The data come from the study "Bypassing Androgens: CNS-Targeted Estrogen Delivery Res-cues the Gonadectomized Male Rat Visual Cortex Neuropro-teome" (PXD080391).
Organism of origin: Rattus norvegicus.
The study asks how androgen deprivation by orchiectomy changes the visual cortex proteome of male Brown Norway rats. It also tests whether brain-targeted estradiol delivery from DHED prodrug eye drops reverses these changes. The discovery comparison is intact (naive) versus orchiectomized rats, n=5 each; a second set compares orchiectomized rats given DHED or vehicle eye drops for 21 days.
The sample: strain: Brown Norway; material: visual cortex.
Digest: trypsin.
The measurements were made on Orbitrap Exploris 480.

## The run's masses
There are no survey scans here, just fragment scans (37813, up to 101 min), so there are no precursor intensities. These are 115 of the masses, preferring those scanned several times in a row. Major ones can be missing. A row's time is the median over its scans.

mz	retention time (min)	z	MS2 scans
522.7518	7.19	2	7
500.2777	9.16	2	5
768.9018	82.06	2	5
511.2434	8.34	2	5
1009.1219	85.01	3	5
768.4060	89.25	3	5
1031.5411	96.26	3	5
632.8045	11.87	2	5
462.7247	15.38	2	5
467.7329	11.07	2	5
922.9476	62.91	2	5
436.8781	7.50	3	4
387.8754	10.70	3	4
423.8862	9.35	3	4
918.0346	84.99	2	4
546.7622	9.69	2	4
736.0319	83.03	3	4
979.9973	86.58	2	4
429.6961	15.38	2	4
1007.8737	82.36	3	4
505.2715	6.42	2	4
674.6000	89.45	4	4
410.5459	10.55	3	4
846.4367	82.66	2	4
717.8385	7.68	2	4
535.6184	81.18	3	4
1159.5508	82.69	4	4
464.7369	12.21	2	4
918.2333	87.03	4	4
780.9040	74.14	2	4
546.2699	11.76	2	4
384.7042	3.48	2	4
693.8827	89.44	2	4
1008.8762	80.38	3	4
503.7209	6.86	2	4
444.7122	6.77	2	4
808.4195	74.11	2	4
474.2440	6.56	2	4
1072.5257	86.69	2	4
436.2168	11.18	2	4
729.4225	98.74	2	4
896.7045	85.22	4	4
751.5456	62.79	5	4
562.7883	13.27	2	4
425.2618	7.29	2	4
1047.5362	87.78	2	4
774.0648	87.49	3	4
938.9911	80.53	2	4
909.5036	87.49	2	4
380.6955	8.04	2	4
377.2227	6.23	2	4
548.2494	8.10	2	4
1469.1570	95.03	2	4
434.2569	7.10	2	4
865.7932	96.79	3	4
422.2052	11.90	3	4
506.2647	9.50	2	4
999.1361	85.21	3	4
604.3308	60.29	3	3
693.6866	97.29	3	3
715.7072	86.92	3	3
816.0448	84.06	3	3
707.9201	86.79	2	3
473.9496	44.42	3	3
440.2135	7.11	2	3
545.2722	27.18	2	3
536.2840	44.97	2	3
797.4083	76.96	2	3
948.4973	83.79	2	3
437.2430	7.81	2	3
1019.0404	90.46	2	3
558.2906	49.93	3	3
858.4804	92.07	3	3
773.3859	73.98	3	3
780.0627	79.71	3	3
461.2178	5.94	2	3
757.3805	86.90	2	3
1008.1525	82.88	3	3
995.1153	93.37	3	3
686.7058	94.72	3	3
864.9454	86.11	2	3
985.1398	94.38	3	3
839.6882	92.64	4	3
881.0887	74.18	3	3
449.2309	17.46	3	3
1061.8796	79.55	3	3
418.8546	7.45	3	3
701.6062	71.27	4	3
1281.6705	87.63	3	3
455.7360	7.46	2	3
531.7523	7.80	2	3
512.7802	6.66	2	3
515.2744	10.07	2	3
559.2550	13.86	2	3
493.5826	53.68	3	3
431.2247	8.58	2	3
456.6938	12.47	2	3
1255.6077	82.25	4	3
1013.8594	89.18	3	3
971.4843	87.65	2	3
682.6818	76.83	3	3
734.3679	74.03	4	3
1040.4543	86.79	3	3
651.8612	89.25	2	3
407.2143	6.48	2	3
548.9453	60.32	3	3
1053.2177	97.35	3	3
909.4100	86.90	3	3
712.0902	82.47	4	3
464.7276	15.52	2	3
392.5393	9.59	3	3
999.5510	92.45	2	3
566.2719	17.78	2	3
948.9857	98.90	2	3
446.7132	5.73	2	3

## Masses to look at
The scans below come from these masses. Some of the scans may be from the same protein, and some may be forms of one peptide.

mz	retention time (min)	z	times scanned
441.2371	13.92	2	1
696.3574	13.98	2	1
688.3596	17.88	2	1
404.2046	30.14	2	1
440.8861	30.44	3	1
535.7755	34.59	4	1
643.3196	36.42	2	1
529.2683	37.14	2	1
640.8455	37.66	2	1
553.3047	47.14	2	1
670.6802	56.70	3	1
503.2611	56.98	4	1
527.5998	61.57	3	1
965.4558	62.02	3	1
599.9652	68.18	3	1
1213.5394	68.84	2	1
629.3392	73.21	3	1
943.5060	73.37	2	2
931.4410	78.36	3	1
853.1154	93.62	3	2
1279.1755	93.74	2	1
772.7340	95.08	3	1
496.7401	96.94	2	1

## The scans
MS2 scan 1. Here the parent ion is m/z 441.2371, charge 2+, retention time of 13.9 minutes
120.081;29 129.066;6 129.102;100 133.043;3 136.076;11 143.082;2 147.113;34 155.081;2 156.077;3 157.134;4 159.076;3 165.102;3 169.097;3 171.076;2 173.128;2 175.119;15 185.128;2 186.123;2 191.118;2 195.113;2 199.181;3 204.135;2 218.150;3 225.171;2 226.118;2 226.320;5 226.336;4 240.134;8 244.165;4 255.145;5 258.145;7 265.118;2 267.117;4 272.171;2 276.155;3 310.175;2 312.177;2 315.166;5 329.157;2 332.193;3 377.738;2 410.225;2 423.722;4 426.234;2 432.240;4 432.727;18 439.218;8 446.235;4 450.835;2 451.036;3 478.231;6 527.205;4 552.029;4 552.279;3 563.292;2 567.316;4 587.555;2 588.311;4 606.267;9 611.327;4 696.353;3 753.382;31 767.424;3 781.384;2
Ions assigned: 147.11 = y_1+ +K | 310.18 = y_2+ +Y | 439.22 = y_3+ +E | 567.32 = y_4+ +K | 696.35 = y_5+ +E | 753.38 = y_6+ +G | 186.12 = b_2+ +KG | 315.17 = b_3+ +E | 129.10 = y_1-H2O+ | 169.10 = b_2-NH3+ | 426.23 = b_4-NH3+ | 432.24 = precursor-H2O++ | 432.73 = precursor-NH3++ | 136.08 = imm. Y
Candidates, best first:
#1 KGEKEYK 0.90

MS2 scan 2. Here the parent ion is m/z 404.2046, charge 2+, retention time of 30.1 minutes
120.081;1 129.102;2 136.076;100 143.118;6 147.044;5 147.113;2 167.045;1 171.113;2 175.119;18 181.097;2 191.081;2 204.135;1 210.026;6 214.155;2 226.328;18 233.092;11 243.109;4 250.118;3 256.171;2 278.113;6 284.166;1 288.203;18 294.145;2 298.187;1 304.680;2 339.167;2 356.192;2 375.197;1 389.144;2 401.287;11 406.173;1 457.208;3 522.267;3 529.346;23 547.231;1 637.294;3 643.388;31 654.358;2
Ions assigned: 175.12 = y_1+ +R | 288.20 = y_2+ +L | 522.27 = y_4+ +M(+15.99)S | 637.29 = y_5+ +D | 171.11 = b_2+ +LG | 143.12 = a_2+
Candidates, best first:
#1 LGDM(+15.99)SLR 0.70
#2 AVDFAER 0.25
The fragments do not clearly separate these candidates.

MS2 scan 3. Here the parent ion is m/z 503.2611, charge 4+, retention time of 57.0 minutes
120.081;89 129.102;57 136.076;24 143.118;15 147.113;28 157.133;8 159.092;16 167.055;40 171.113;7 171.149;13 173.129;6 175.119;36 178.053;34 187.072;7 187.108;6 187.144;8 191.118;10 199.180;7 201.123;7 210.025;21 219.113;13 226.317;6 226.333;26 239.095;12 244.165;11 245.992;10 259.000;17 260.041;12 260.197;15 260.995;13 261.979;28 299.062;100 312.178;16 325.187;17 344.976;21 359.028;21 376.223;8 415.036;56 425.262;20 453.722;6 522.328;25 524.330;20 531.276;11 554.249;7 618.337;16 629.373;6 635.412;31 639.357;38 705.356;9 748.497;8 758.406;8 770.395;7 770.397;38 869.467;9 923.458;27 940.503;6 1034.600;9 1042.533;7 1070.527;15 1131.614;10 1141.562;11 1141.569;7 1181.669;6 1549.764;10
Ions assigned: 175.12 = y_1+ +R | 312.18 = y_2+ +H | 425.26 = y_3+ +L | 524.33 = y_4+ +V | 639.36 = y_5+ +D | 770.40 = y_6+ +M | 869.47 = y_7+ +V | 940.50 = y_8+ +A | 923.46 = b_8+ | 1070.53 = b_9+ +F | 1141.56 = b_10+ +A | 453.72 = b_8-NH3++ | 1042.53 = a_9+ | 120.08 = imm. F
Candidates, best first:
#1 KIHSQEEAFAVMDVLHR 0.99

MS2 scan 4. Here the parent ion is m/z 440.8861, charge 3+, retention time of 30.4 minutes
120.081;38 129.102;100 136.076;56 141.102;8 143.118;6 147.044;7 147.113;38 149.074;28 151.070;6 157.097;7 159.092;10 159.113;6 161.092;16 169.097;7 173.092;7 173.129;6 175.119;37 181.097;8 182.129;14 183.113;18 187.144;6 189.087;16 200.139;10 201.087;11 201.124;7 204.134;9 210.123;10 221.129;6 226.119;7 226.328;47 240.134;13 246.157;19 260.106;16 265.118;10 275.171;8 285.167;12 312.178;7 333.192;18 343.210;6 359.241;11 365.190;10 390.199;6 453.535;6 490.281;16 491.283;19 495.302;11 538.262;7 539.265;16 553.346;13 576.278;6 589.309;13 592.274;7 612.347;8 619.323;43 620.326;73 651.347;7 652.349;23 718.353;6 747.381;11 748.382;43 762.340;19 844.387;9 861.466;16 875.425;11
Ions assigned: 147.11 = y_1+ +K | 390.20 = y_3+ +NE | 576.28 = y_4+ +W | 762.34 = y_6+ +GE | 875.43 = y_7+ +L | 189.09 = b_2+ +TS | 129.10 = y_1-H2O+ | 161.09 = a_2+ | 159.09 = imm. W
Candidates, best first:
#1 TSEKLGEWNEK 0.90
Another precursor seems to contribute: MQEMIAR [z=2] - 175.12 = y_1+ | 246.16 = y_2+ | 260.11 = b_2+ | 359.24 = y_3+ | 490.28 = y_4+ | 619.32 = y_5+ | 747.38 = y_6+

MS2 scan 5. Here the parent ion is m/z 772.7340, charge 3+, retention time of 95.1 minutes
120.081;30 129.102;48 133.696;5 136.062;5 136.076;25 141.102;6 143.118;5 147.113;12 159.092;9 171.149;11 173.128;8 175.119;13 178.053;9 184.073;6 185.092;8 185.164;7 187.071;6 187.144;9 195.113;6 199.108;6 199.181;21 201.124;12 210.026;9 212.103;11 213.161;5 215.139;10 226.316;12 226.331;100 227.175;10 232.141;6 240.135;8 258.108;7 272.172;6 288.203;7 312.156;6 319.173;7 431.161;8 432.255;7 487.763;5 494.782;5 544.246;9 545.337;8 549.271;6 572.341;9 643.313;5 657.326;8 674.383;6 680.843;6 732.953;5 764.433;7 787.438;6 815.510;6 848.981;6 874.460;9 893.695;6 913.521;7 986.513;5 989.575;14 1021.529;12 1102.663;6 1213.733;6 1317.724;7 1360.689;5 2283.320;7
Ions assigned: 175.12 = y_1+ +R | 232.14 = y_2+ +G | 319.17 = y_3+ +S | 432.26 = y_4+ +L | 545.34 = y_5+ +L | 674.38 = y_6+ +E | 874.46 = y_8+ +EA | 1021.53 = y_9+ +F | 1360.69 = y_12+ +PNQ | 680.84 = y_12++ | 171.15 = a_2+ | 120.08 = imm. F
Candidates, best first:
#1 VVPM(+15.99)ADIITPNQFEAELLSGR 0.90

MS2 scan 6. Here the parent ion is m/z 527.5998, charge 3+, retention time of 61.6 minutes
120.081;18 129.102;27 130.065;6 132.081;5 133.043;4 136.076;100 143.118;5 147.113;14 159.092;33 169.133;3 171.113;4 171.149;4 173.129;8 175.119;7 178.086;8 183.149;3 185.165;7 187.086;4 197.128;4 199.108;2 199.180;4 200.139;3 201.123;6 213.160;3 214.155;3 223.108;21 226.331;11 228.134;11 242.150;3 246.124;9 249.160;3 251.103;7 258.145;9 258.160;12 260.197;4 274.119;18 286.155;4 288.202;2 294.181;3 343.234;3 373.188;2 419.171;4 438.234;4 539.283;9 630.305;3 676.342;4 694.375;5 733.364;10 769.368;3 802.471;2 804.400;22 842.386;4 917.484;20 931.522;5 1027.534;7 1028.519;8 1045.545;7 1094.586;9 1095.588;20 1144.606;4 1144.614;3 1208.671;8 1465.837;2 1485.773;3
Ions assigned: 147.11 = y_1+ +K | 294.18 = y_2+ +F | 438.23 = y_4+ +GS | 539.28 = y_5+ +T | 676.34 = y_6+ +H | 733.36 = y_7+ +G | 804.40 = y_8+ +A | 917.48 = y_9+ +L | 1045.55 = y_10+ +Q | 1144.61 = y_11+ +V | 251.10 = b_2+ +YS | 129.10 = y_1-H2O+ | 1027.53 = y_10-H2O+ | 1028.52 = y_10-NH3+ | 419.17 = b_3-H2O+ | 223.11 = a_2+ | 200.14 = internal-VQ-CO | 214.16 = internal-QL-CO | 228.13 = internal-VQ | 242.15 = internal-QL | 246.12 = internal-SW-CO | 258.16 = internal-WV-CO | 274.12 = internal-SW | 286.16 = internal-WV | 373.19 = internal-SWV | 120.08 = imm. F | 136.08 = imm. Y | 159.09 = imm. W
Candidates, best first:
#1 YSWVQLAGHTGSFK 0.99

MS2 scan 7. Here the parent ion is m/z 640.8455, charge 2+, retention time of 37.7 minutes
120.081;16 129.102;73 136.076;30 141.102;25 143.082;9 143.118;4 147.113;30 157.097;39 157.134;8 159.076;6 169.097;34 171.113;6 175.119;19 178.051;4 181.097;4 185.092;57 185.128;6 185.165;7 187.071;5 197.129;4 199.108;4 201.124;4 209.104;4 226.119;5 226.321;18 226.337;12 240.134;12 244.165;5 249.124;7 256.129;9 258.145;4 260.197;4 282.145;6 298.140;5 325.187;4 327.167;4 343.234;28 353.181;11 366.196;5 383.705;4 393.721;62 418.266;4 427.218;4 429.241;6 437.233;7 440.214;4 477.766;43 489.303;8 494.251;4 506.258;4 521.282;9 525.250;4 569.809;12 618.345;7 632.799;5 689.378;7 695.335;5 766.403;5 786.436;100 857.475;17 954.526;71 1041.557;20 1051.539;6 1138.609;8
Ions assigned: 147.11 = y_1+ +K | 260.20 = y_2+ +L | 418.27 = y_4+ +AS | 489.30 = y_5+ +A | 618.35 = y_6+ +E | 689.38 = y_7+ +A | 786.44 = y_8+ +P | 393.72 = y_8++ | 857.48 = y_9+ +A | 429.24 = y_9++ | 954.53 = y_10+ +P | 477.77 = y_10++ | 1041.56 = y_11+ +S | 521.28 = y_11++ | 1138.61 = y_12+ +P | 569.81 = y_12++ | 143.08 = b_2+ +AA | 240.13 = b_3+ +P | 327.17 = b_4+ +S | 129.10 = y_1-H2O+ | 141.10 = internal-AP-CO | 157.10 = internal-PS-CO | 159.08 = internal-AS | 169.10 = internal-AP | 185.09 = internal-PS | 201.12 = internal-SL | 256.13 = internal-APS | 282.15 = internal-PSP | 298.14 = internal-PAE | 353.18 = internal-APSP | 440.21 = internal-PAEAA
Candidates, best first:
#1 AAPSPAPAEAASLK 0.99

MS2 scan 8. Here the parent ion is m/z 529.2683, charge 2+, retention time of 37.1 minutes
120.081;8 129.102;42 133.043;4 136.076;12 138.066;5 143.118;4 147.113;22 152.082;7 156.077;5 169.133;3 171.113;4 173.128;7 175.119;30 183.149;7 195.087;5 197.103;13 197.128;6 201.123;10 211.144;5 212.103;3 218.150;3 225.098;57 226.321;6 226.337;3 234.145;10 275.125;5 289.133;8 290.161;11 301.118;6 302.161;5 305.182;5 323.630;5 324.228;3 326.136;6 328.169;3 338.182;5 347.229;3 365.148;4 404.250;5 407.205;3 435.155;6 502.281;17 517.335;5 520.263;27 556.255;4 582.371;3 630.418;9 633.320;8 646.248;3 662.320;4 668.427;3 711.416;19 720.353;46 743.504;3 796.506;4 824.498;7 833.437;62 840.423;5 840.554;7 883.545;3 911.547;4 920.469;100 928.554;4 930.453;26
Ions assigned: 175.12 = y_1+ +R | 502.28 = y_4+ +PVM | 633.32 = y_5+ +M | 720.35 = y_6+ +S | 833.44 = y_7+ +I | 920.47 = y_8+ +S | 225.10 = b_2+ +HS | 338.18 = b_3+ +I | 556.26 = b_5+ +SM | 289.13 = y_2-NH3+ | 407.21 = b_4-H2O+ | 197.10 = a_2+ | 520.26 = precursor-H2O++ | 169.13 = internal-PV-CO | 173.13 = internal-SI-CO | 197.13 = internal-PV | 201.12 = internal-SI | 328.17 = internal-MPV
Candidates, best first:
#1 HSISMPVMR 0.99

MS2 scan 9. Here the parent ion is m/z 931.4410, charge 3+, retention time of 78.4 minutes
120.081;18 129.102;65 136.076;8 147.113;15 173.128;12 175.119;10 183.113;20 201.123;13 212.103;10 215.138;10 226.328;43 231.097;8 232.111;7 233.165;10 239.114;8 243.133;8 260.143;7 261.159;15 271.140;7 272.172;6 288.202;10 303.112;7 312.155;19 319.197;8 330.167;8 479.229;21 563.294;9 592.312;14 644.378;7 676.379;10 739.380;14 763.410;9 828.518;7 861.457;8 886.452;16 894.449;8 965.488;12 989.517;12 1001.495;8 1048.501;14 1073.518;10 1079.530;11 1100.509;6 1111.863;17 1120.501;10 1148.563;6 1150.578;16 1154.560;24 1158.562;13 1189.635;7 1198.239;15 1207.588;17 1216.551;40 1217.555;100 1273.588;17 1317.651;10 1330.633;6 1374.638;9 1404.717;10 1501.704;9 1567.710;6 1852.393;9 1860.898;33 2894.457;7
Ions assigned: none
Candidates, best first: not identified

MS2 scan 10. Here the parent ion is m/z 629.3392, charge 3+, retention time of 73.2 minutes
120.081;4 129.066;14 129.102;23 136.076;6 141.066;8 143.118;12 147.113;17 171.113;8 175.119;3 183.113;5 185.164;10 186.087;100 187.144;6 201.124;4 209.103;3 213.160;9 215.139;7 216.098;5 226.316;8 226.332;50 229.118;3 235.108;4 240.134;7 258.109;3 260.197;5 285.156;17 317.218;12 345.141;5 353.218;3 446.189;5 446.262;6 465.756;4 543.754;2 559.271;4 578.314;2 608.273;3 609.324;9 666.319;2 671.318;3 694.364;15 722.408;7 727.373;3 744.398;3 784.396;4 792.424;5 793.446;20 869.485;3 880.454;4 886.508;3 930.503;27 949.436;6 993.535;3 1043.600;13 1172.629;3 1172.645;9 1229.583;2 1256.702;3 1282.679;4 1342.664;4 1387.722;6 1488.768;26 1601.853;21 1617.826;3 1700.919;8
Ions assigned: 147.11 = y_1+ +K | 260.20 = y_2+ +L | 317.22 = y_3+ +G | 446.26 = y_4+ +E | 609.32 = y_5+ +Y | 722.41 = y_6+ +L | 793.45 = y_7+ +A | 930.50 = y_8+ +H | 465.76 = y_8++ | 1172.63 = y_10+ +EL | 1387.72 = y_12+ +SQ | 694.36 = y_12++ | 1488.77 = y_13+ +T | 1601.85 = y_14+ +L | 1700.92 = y_15+ +V | 186.09 = b_2+ +GQ | 285.16 = b_3+ +V | 129.10 = y_1-H2O+ | 1282.68 = y_11-H2O+ | 792.42 = y_14-H2O++ | 143.12 = internal-GL-CO | 171.11 = internal-GL | 185.16 = internal-VL-CO | 187.14 = internal-LT-CO | 209.10 = internal-HA | 213.16 = internal-VL | 215.14 = internal-LT | 216.10 = internal-SQ | 258.11 = internal-QE | 345.14 = internal-SQE | 446.19 = internal-TSQE | 136.08 = imm. Y
Candidates, best first:
#1 GQVLTSQELHALYEGLK 0.99

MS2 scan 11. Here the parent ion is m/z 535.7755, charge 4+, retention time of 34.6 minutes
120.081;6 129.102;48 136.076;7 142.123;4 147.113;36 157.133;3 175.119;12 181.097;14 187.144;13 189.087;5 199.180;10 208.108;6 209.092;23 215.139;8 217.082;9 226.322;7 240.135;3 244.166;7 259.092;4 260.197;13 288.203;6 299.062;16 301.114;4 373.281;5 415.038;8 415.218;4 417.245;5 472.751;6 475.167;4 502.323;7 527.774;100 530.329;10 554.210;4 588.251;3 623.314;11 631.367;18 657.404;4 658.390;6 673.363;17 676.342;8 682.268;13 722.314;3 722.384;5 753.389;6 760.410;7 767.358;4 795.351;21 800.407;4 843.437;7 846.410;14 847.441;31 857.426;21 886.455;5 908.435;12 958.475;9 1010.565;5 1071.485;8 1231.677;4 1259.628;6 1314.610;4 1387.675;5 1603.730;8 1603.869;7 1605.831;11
Ions assigned: 175.12 = y_1+ +R | 288.20 = y_2+ +L | 417.25 = y_3+ +E | 530.33 = y_4+ +L | 658.39 = y_5+ +Q | 1010.57 = y_9+ | 1314.61 = b_13+
Candidates, best first:
#1 C(+57.02)AKAEAGEGQKPSPAQLELR 0.90

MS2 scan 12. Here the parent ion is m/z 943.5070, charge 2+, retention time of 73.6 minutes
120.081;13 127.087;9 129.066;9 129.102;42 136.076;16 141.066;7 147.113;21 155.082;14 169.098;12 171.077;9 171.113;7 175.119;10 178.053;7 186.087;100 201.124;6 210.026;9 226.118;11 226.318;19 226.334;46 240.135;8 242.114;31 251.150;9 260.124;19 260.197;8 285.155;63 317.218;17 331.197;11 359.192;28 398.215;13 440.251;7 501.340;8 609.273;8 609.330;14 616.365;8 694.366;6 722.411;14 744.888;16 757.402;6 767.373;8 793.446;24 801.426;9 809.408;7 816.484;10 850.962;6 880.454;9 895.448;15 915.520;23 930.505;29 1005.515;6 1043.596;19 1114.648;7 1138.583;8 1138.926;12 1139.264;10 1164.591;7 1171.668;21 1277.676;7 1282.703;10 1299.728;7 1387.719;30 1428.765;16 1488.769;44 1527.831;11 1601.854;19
The same neutral mass as scan 10, at another charge and at about the same time. Shared peaks include scan 10's y_5+, y_6+, y_7+, y_8+, y_12+, y_12++, y_13+ and y_14+.
Ions assigned: 147.11 = y_1+ +K | 260.20 = y_2+ +L | 317.22 = y_3+ +G | 609.33 = y_5+ +YE | 722.41 = y_6+ +L | 793.45 = y_7+ +A | 930.51 = y_8+ +H | 1043.60 = y_9+ +L | 1387.72 = y_12+ +SQE | 694.37 = y_12++ | 1488.77 = y_13+ +T | 744.89 = y_13++ | 1601.85 = y_14+ +L | 801.43 = y_14++ | 850.96 = y_15++ +V | 186.09 = b_2+ +GQ | 285.16 = b_3+ +V | 1164.59 = b_11+ | 1277.68 = b_12+ +L | 129.10 = y_1-H2O+ | 171.11 = internal-GL | 251.15 = internal-LH | 136.08 = imm. Y
Candidates, best first:
#1 GQVLTSQELHALYEGLK 0.99

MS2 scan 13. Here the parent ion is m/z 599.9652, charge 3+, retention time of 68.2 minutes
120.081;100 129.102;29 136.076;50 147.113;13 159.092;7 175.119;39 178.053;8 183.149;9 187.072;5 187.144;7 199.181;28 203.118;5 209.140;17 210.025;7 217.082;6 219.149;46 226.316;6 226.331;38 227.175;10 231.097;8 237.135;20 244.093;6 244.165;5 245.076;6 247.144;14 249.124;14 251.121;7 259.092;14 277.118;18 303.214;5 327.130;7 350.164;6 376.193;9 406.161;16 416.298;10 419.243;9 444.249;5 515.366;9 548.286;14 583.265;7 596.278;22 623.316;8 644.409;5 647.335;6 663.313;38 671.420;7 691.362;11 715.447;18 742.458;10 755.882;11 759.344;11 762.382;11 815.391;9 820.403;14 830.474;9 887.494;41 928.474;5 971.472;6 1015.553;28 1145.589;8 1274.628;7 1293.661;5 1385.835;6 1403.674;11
Ions assigned: 175.12 = y_1+ +R | 303.21 = y_2+ +K | 416.30 = y_3+ +L | 515.37 = y_4+ +V | 644.41 = y_5+ +E | 715.45 = y_6+ +A | 830.47 = y_7+ +D | 887.49 = y_8+ +G | 444.25 = y_8++ | 1015.55 = y_9+ +Q | 1293.66 = y_11+ +FM | 647.34 = y_11++ | 247.14 = b_2+ +VF | 219.15 = a_2+ | 244.09 = internal-GDA | 406.16 = internal-FEE | 120.08 = imm. F
Candidates, best first:
#1 VFEEFMQGDAEVLKR 0.99

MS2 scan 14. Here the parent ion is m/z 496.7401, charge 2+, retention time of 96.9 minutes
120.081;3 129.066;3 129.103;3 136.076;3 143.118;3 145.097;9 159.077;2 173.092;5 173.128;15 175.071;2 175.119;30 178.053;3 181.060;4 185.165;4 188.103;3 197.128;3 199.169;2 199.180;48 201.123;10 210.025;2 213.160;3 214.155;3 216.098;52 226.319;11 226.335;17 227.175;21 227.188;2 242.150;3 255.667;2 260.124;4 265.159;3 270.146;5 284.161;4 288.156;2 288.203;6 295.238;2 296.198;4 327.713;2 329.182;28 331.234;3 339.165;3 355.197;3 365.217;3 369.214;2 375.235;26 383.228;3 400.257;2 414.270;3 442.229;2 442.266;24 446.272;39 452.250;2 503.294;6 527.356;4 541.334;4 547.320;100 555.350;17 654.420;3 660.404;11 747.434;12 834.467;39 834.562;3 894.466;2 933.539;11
Ions assigned: 175.12 = y_1+ +R | 288.20 = y_2+ +L | 375.24 = y_3+ +S | 446.27 = y_4+ +A | 216.10 = b_2+ +QS | 188.10 = a_2+
Candidates, best first:
#1 QSN(+0.98)SEASLR 0.50
#2 QSNSEASLR at M+1 0.35
The extra dalton could be deamidation or an isotope peak.

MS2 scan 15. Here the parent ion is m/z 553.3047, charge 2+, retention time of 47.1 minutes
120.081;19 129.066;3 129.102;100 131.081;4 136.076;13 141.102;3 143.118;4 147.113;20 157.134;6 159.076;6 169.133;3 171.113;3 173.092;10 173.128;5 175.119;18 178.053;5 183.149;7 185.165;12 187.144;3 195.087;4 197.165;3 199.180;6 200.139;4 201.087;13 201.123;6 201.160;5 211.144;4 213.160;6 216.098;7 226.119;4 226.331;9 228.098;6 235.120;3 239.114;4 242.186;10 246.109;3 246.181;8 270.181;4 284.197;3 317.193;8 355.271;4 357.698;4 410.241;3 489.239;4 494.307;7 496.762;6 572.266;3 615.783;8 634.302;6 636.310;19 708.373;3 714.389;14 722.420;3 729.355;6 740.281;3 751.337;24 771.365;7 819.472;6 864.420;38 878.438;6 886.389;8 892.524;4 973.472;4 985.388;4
Ions assigned: 175.12 = y_1+ +R | 317.19 = y_3+ +AA | 489.24 = y_5+ +GD | 636.31 = y_6+ +F | 751.34 = y_7+ +D | 864.42 = y_8+ +I | 496.76 = y_9++ +K | 242.19 = b_2+ +LK | 355.27 = b_3+ +I | 120.08 = imm. F
Candidates, best first:
#1 LKIDFGDAAR 0.99

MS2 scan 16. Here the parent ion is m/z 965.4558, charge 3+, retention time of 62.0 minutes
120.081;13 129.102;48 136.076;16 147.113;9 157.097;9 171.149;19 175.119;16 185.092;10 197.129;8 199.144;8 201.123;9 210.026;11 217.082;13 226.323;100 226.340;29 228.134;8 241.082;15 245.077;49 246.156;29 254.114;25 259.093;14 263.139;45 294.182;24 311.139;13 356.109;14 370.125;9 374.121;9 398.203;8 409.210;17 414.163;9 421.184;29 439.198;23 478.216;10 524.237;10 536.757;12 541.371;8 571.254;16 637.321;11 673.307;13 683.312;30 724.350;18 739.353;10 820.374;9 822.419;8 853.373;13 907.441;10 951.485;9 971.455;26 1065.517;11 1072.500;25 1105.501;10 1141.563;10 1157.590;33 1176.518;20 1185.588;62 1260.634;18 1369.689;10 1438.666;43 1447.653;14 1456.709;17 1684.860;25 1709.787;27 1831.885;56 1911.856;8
Ions assigned: 263.14 = y_2+ +PF | 683.31 = y_6+ | 1438.67 = y_14+ | 1709.79 = y_17+ +PSS | 199.14 = b_2+ +VV | 971.46 = b_10+ | 1072.50 = b_11+ +T | 536.76 = b_11++ | 1185.59 = b_12+ +L | 1369.69 = b_14+ +PS | 1456.71 = b_15+ +S | 171.15 = a_2+ | 1157.59 = a_12+ | 414.16 = internal-PGSGD | 421.18 = internal-PDHA | 120.08 = imm. F
Candidates, best first:
#1 VVGGRENGSDTLPSSPGSGDQTLPDHAPF 0.90

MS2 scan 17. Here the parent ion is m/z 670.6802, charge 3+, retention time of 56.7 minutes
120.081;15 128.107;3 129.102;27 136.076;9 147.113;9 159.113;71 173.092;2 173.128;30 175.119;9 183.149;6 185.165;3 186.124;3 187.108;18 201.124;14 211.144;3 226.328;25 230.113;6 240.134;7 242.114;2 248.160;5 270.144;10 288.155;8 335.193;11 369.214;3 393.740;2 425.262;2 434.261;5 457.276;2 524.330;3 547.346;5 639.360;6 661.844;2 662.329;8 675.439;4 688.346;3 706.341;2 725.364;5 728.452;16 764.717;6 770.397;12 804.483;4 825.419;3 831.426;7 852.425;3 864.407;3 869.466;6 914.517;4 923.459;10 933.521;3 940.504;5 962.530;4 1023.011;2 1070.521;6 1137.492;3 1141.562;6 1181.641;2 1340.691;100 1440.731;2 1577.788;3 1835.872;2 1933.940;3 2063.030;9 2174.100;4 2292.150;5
The same neutral mass as scan 3, in a different charge state and at about the same time. The peaks in common include scan 3's b_10+, y_1+, y_3+, y_4+, y_5+, y_6+, y_7+ and y_8+.
Ions assigned: 175.12 = y_1+ +R | 425.26 = y_3+ +LH | 524.33 = y_4+ +V | 639.36 = y_5+ +D | 770.40 = y_6+ +M | 869.47 = y_7+ +V | 940.50 = y_8+ +A | 852.43 = b_7+ | 923.46 = b_8+ +A | 1070.52 = b_9+ +F | 1141.56 = b_10+ +A | 120.08 = imm. F
Candidates, best first:
#1 KIHSQEEAFAVMDVLHR 0.90
Another precursor seems to contribute: SVTVTQKVEEHEETFEEKLVSTK [z=4] - 147.11 = y_1+ | 187.11 = b_2+ | 248.16 = y_2+ | 288.16 = b_3+ | 335.19 = y_3+ | 434.26 = y_4+ | 547.35 = y_5+ | 675.44 = y_6+ | 804.48 = y_7+ | 933.52 = y_8+ | 1181.64 = y_10+ | 1933.94 = y_16+

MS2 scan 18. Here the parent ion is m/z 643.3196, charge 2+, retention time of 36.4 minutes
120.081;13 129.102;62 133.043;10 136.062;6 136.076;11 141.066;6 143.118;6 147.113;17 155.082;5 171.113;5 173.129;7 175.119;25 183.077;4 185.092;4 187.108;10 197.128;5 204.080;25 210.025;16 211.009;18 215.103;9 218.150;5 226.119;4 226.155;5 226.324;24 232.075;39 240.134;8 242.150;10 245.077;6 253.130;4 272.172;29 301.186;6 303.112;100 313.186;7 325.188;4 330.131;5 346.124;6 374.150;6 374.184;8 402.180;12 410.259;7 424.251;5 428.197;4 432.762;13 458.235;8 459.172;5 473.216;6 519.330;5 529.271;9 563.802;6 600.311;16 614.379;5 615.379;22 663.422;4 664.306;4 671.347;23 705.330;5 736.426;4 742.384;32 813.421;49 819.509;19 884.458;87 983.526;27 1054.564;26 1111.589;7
Ions assigned: 175.12 = y_1+ +R | 272.17 = y_2+ +P | 458.24 = y_4+ +GE | 529.27 = y_5+ +A | 600.31 = y_6+ +A | 671.35 = y_7+ +A | 742.38 = y_8+ +A | 813.42 = y_9+ +A | 884.46 = y_10+ +A | 983.53 = y_11+ +V | 1054.56 = y_12+ +A | 232.08 = b_2+ +C(+57.02)A | 303.11 = b_3+ +A | 402.18 = b_4+ +V | 473.22 = b_5+ +A | 133.04 = a_1+ | 204.08 = a_2+ | 374.18 = a_4+ | 143.12 = internal-AV-CO | 171.11 = internal-AV | 242.15 = internal-AAV | 313.19 = internal-AAVA
Candidates, best first:
#1 C(+57.02)AAVAAAAAAGEPR 0.99

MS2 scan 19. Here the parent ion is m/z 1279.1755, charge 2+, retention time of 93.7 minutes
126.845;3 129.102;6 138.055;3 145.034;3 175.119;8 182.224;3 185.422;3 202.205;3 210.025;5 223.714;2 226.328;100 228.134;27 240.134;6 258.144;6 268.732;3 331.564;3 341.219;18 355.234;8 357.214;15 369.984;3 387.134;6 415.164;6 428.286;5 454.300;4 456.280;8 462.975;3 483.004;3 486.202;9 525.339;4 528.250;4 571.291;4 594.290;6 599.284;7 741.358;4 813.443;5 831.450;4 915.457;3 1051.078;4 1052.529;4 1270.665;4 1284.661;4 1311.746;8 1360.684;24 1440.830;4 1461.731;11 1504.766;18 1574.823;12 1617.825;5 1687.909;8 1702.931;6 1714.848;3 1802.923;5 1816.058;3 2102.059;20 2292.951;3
Ions assigned: 175.12 = y_1+ +R | 1360.68 = y_12+ | 1461.73 = y_13+ +T | 1574.82 = y_14+ +I | 1687.91 = y_15+ +I | 1802.92 = y_16+ +D | 2102.06 = y_19+ +PMA | 258.14 = b_2+ +EK | 357.21 = b_3+ +V | 456.28 = b_4+ +V | 240.13 = b_2-H2O+ | 428.29 = a_4+ | 1270.67 = precursor-NH3++ | 415.16 = internal-PMAD | 528.25 = internal-PMADI
Candidates, best first:
#1 EKVVPMADIITPNQFEAELLSGR 0.90

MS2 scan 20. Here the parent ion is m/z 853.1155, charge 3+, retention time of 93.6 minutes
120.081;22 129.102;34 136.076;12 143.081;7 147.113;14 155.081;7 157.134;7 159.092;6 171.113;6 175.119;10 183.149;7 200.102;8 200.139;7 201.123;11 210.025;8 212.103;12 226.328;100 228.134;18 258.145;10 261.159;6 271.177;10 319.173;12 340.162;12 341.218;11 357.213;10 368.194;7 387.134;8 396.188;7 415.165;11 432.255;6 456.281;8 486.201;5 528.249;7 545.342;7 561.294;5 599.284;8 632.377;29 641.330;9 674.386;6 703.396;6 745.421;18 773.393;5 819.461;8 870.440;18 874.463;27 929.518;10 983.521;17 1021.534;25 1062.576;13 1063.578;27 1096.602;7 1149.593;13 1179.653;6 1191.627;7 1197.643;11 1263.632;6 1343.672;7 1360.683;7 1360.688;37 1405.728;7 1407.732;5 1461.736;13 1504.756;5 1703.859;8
Same neutral mass as scan 19, in a different charge state and at about the same time. Shared peaks include scan 19's b_2+, b_3+, b_4+, y_1+, y_12+ and y_13+.
Ions assigned: 175.12 = y_1+ +R | 319.17 = y_3+ +SG | 432.26 = y_4+ +L | 545.34 = y_5+ +L | 674.39 = y_6+ +E | 745.42 = y_7+ +A | 874.46 = y_8+ +E | 1021.53 = y_9+ +F | 1149.59 = y_10+ +Q | 1263.63 = y_11+ +N | 1360.69 = y_12+ +P | 1461.74 = y_13+ +T | 258.15 = b_2+ +EK | 357.21 = b_3+ +V | 456.28 = b_4+ +V | 870.44 = b_8+ | 983.52 = b_9+ +I | 1096.60 = b_10+ +I | 1343.67 = y_12-NH3+ | 1179.65 = b_11-H2O+ | 340.16 = internal-PNQ | 415.17 = internal-PMAD | 528.25 = internal-PMADI | 120.08 = imm. F
Candidates, best first:
#1 EKVVPMADIITPNQFEAELLSGR 0.95
Another precursor seems to contribute: AAGVNVEPFWPGLFAK [z=2] - 143.08 = b_2+ | 147.11 = y_1+ | 200.10 = b_3+ | 632.38 = y_6+ | 641.33 = b_7+ | 1062.58 = y_9+ | 1191.63 = y_10+

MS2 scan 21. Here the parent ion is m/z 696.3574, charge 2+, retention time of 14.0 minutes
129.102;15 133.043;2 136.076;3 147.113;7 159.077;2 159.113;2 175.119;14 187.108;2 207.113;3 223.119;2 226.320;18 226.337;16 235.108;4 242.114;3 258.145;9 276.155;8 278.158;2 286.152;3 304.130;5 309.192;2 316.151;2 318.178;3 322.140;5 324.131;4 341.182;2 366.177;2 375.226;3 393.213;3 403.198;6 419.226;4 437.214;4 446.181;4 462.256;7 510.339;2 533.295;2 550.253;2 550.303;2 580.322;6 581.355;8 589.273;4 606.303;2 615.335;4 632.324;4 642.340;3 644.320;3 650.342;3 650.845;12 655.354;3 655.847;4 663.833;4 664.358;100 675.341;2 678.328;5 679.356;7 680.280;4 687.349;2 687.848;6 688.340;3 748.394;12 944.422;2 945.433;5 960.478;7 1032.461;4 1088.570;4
Ions assigned: 175.12 = y_1+ +R | 748.39 = y_7+ | 960.48 = y_9+ +PD | 1088.57 = y_10+ +K | 644.32 = b_5+ | 286.15 = y_2-NH3+ | 580.32 = b_5-CH4SO+ | 664.36 = precursor-CH4SO++ | 687.35 = precursor-H2O++ | 687.85 = precursor-NH3++
Candidates, best first:
#1 M(+15.99)RKPDGSTVTQR 0.90

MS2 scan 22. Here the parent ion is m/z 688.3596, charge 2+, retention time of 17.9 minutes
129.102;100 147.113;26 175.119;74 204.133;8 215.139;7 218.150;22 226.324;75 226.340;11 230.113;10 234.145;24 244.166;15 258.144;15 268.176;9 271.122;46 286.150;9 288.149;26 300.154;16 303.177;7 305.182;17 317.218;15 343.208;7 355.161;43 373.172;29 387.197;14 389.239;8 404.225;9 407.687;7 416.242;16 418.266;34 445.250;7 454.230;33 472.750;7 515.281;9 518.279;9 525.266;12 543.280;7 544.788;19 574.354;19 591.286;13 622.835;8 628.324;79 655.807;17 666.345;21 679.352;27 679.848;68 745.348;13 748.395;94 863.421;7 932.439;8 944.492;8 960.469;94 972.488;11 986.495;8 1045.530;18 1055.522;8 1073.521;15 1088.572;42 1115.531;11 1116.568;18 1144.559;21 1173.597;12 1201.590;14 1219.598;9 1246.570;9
Against scan 21, the neutral mass is about 16.00 Da lighter. Recurring here: scan 21's y_1+, y_7+, y_9+ and y_10+. Shifted by that mass: scan 21's b_5+ to 628.32.
Ions assigned: 175.12 = y_1+ +R | 303.18 = y_2+ +Q | 404.23 = y_3+ +T | 748.40 = y_7+ | 863.42 = y_8+ +D | 960.47 = y_9+ +P | 1088.57 = y_10+ +K | 544.79 = y_10++ | 622.84 = y_11++ +R | 288.15 = b_2+ +MR | 416.24 = b_3+ +K | 628.32 = b_5+ +PD | 972.49 = b_9+ | 1201.59 = b_11+ +TQ | 286.15 = y_2-NH3+ | 387.20 = y_3-NH3+ | 271.12 = b_2-NH3+ | 1055.52 = b_10-H2O+ | 944.49 = a_9+ | 1173.60 = a_11+ | 679.35 = precursor-H2O++ | 679.85 = precursor-NH3++ | 230.11 = internal-TQ
Candidates, best first:
#1 MRKPDGSTVTQR 0.99
Another precursor seems to contribute: SRSPSTESQLASK [z=2] - 147.11 = y_1+ | 234.15 = y_2+ | 305.18 = y_3+ | 418.27 = y_4+ | 745.35 = b_7+ | 1073.52 = b_10+ | 1144.56 = b_11+

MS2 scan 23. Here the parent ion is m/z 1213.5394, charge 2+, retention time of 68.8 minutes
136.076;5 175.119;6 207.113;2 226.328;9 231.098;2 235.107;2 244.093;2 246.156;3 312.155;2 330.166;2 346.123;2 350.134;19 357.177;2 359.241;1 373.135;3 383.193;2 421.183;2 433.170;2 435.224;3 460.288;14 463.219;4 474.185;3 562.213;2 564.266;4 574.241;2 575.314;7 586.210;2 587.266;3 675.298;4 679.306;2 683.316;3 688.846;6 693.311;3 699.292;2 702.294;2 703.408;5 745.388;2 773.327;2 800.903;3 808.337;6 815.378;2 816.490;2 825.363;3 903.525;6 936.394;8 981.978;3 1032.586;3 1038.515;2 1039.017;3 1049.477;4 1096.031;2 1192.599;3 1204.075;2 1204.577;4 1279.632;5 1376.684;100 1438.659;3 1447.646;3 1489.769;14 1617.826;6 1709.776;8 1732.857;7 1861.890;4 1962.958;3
Against scan 16, the neutral mass is about 468.28 Da lighter. Shared peaks include scan 16's y_6+, y_14+ and y_17+.
Ions assigned: 683.32 = y_6+ | 1438.66 = y_14+ | 1709.78 = y_17+ +PSS | 244.09 = b_2+ +EN | 586.21 = b_6-H2O+ | 699.29 = b_7-H2O+
Candidates, best first:
#1 ENGSDTLPSSPGSGDQTLPDHAPF 0.60
Another precursor seems to contribute: YADLTEDQLPSC(+57.02)ESLKDTIAR [z=2] - 175.12 = y_1+ | 235.11 = b_2+ | 246.16 = y_2+ | 350.13 = b_3+ | 359.24 = y_3+ | 460.29 = y_4+ | 463.22 = b_4+ | 564.27 = b_5+ | 575.31 = y_5+ | 693.31 = b_6+ | 703.41 = y_6+ | 808.34 = b_7+ | 816.49 = y_7+ | 903.53 = y_8+ | 936.39 = b_8+ | 1049.48 = b_9+ | 1192.60 = y_10+ | 1279.63 = y_11+ | 1376.68 = y_12+ | 1489.77 = y_13+ | 1617.83 = y_14+ | 1732.86 = y_15+ | 1861.89 = y_16+

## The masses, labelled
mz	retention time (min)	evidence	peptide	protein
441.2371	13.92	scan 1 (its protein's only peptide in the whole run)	KGEKEYK	RCG42883 (A6JZU7) (rests on one peptide)
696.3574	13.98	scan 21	M(+15.99)RKPDGSTVTQR	Pdxk
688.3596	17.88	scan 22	MRKPDGSTVTQR	Pdxk
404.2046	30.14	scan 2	LGDM(+15.99)SLR (uncertain)	a variant or close relative of Tpd52l2, if the peptide is right
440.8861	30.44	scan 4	TSEKLGEWNEK	Tpd52l2
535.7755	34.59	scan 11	C(+57.02)AKAEAGEGQKPSPAQLELR	Pdxk
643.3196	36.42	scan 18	C(+57.02)AAVAAAAAAGEPR	Itpka
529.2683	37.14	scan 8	HSISMPVMR	Tpd52l2
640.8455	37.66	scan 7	AAPSPAPAEAASLK	Bag3
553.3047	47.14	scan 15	LKIDFGDAAR	Gnai1
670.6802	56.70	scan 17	KIHSQEEAFAVMDVLHR	Pdxk
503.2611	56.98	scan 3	KIHSQEEAFAVMDVLHR	Pdxk
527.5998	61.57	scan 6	YSWVQLAGHTGSFK	Itpka
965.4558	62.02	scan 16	VVGGRENGSDTLPSSPGSGDQTLPDHAPF	Tpd52l2
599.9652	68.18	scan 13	VFEEFMQGDAEVLKR	Itpka
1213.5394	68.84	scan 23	ENGSDTLPSSPGSGDQTLPDHAPF (uncertain)	Tpd52l2, if the peptide is right
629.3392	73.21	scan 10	GQVLTSQELHALYEGLK	Pdxk
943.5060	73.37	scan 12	GQVLTSQELHALYEGLK	Pdxk
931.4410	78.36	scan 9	unknown	-
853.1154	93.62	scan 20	EKVVPMADIITPNQFEAELLSGR	Pdxk
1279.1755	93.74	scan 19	EKVVPMADIITPNQFEAELLSGR	Pdxk
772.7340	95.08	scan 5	VVPM(+15.99)ADIITPNQFEAELLSGR	Pdxk
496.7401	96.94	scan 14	QSN(+0.98)SEASLR (uncertain)	Pdcd6ip

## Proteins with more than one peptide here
- Scans 3, 5, 10, 11, 12, 17, 19, 20, 21 and 22: 6 peptides of Pyridoxal kinase (Pdxk, O35331). These scans cover residues 54-70, 138-177, 207-218 and 273-292 of its 312 residues.
- Scans 4, 8 and 16: 3 peptides of Tumor protein D54 (Tpd52l2, Q6PCT3). These scans cover residues 109-119, 165-173 and 192-220 of its 220 residues. Scans 2 and 23 may belong here too.
- Scans 6, 13 and 18: 3 peptides of Inositol-trisphosphate 3-kinase A (Itpka, P17105). These scans cover residues 42-55, 184-197 and 356-370 of its 459 residues.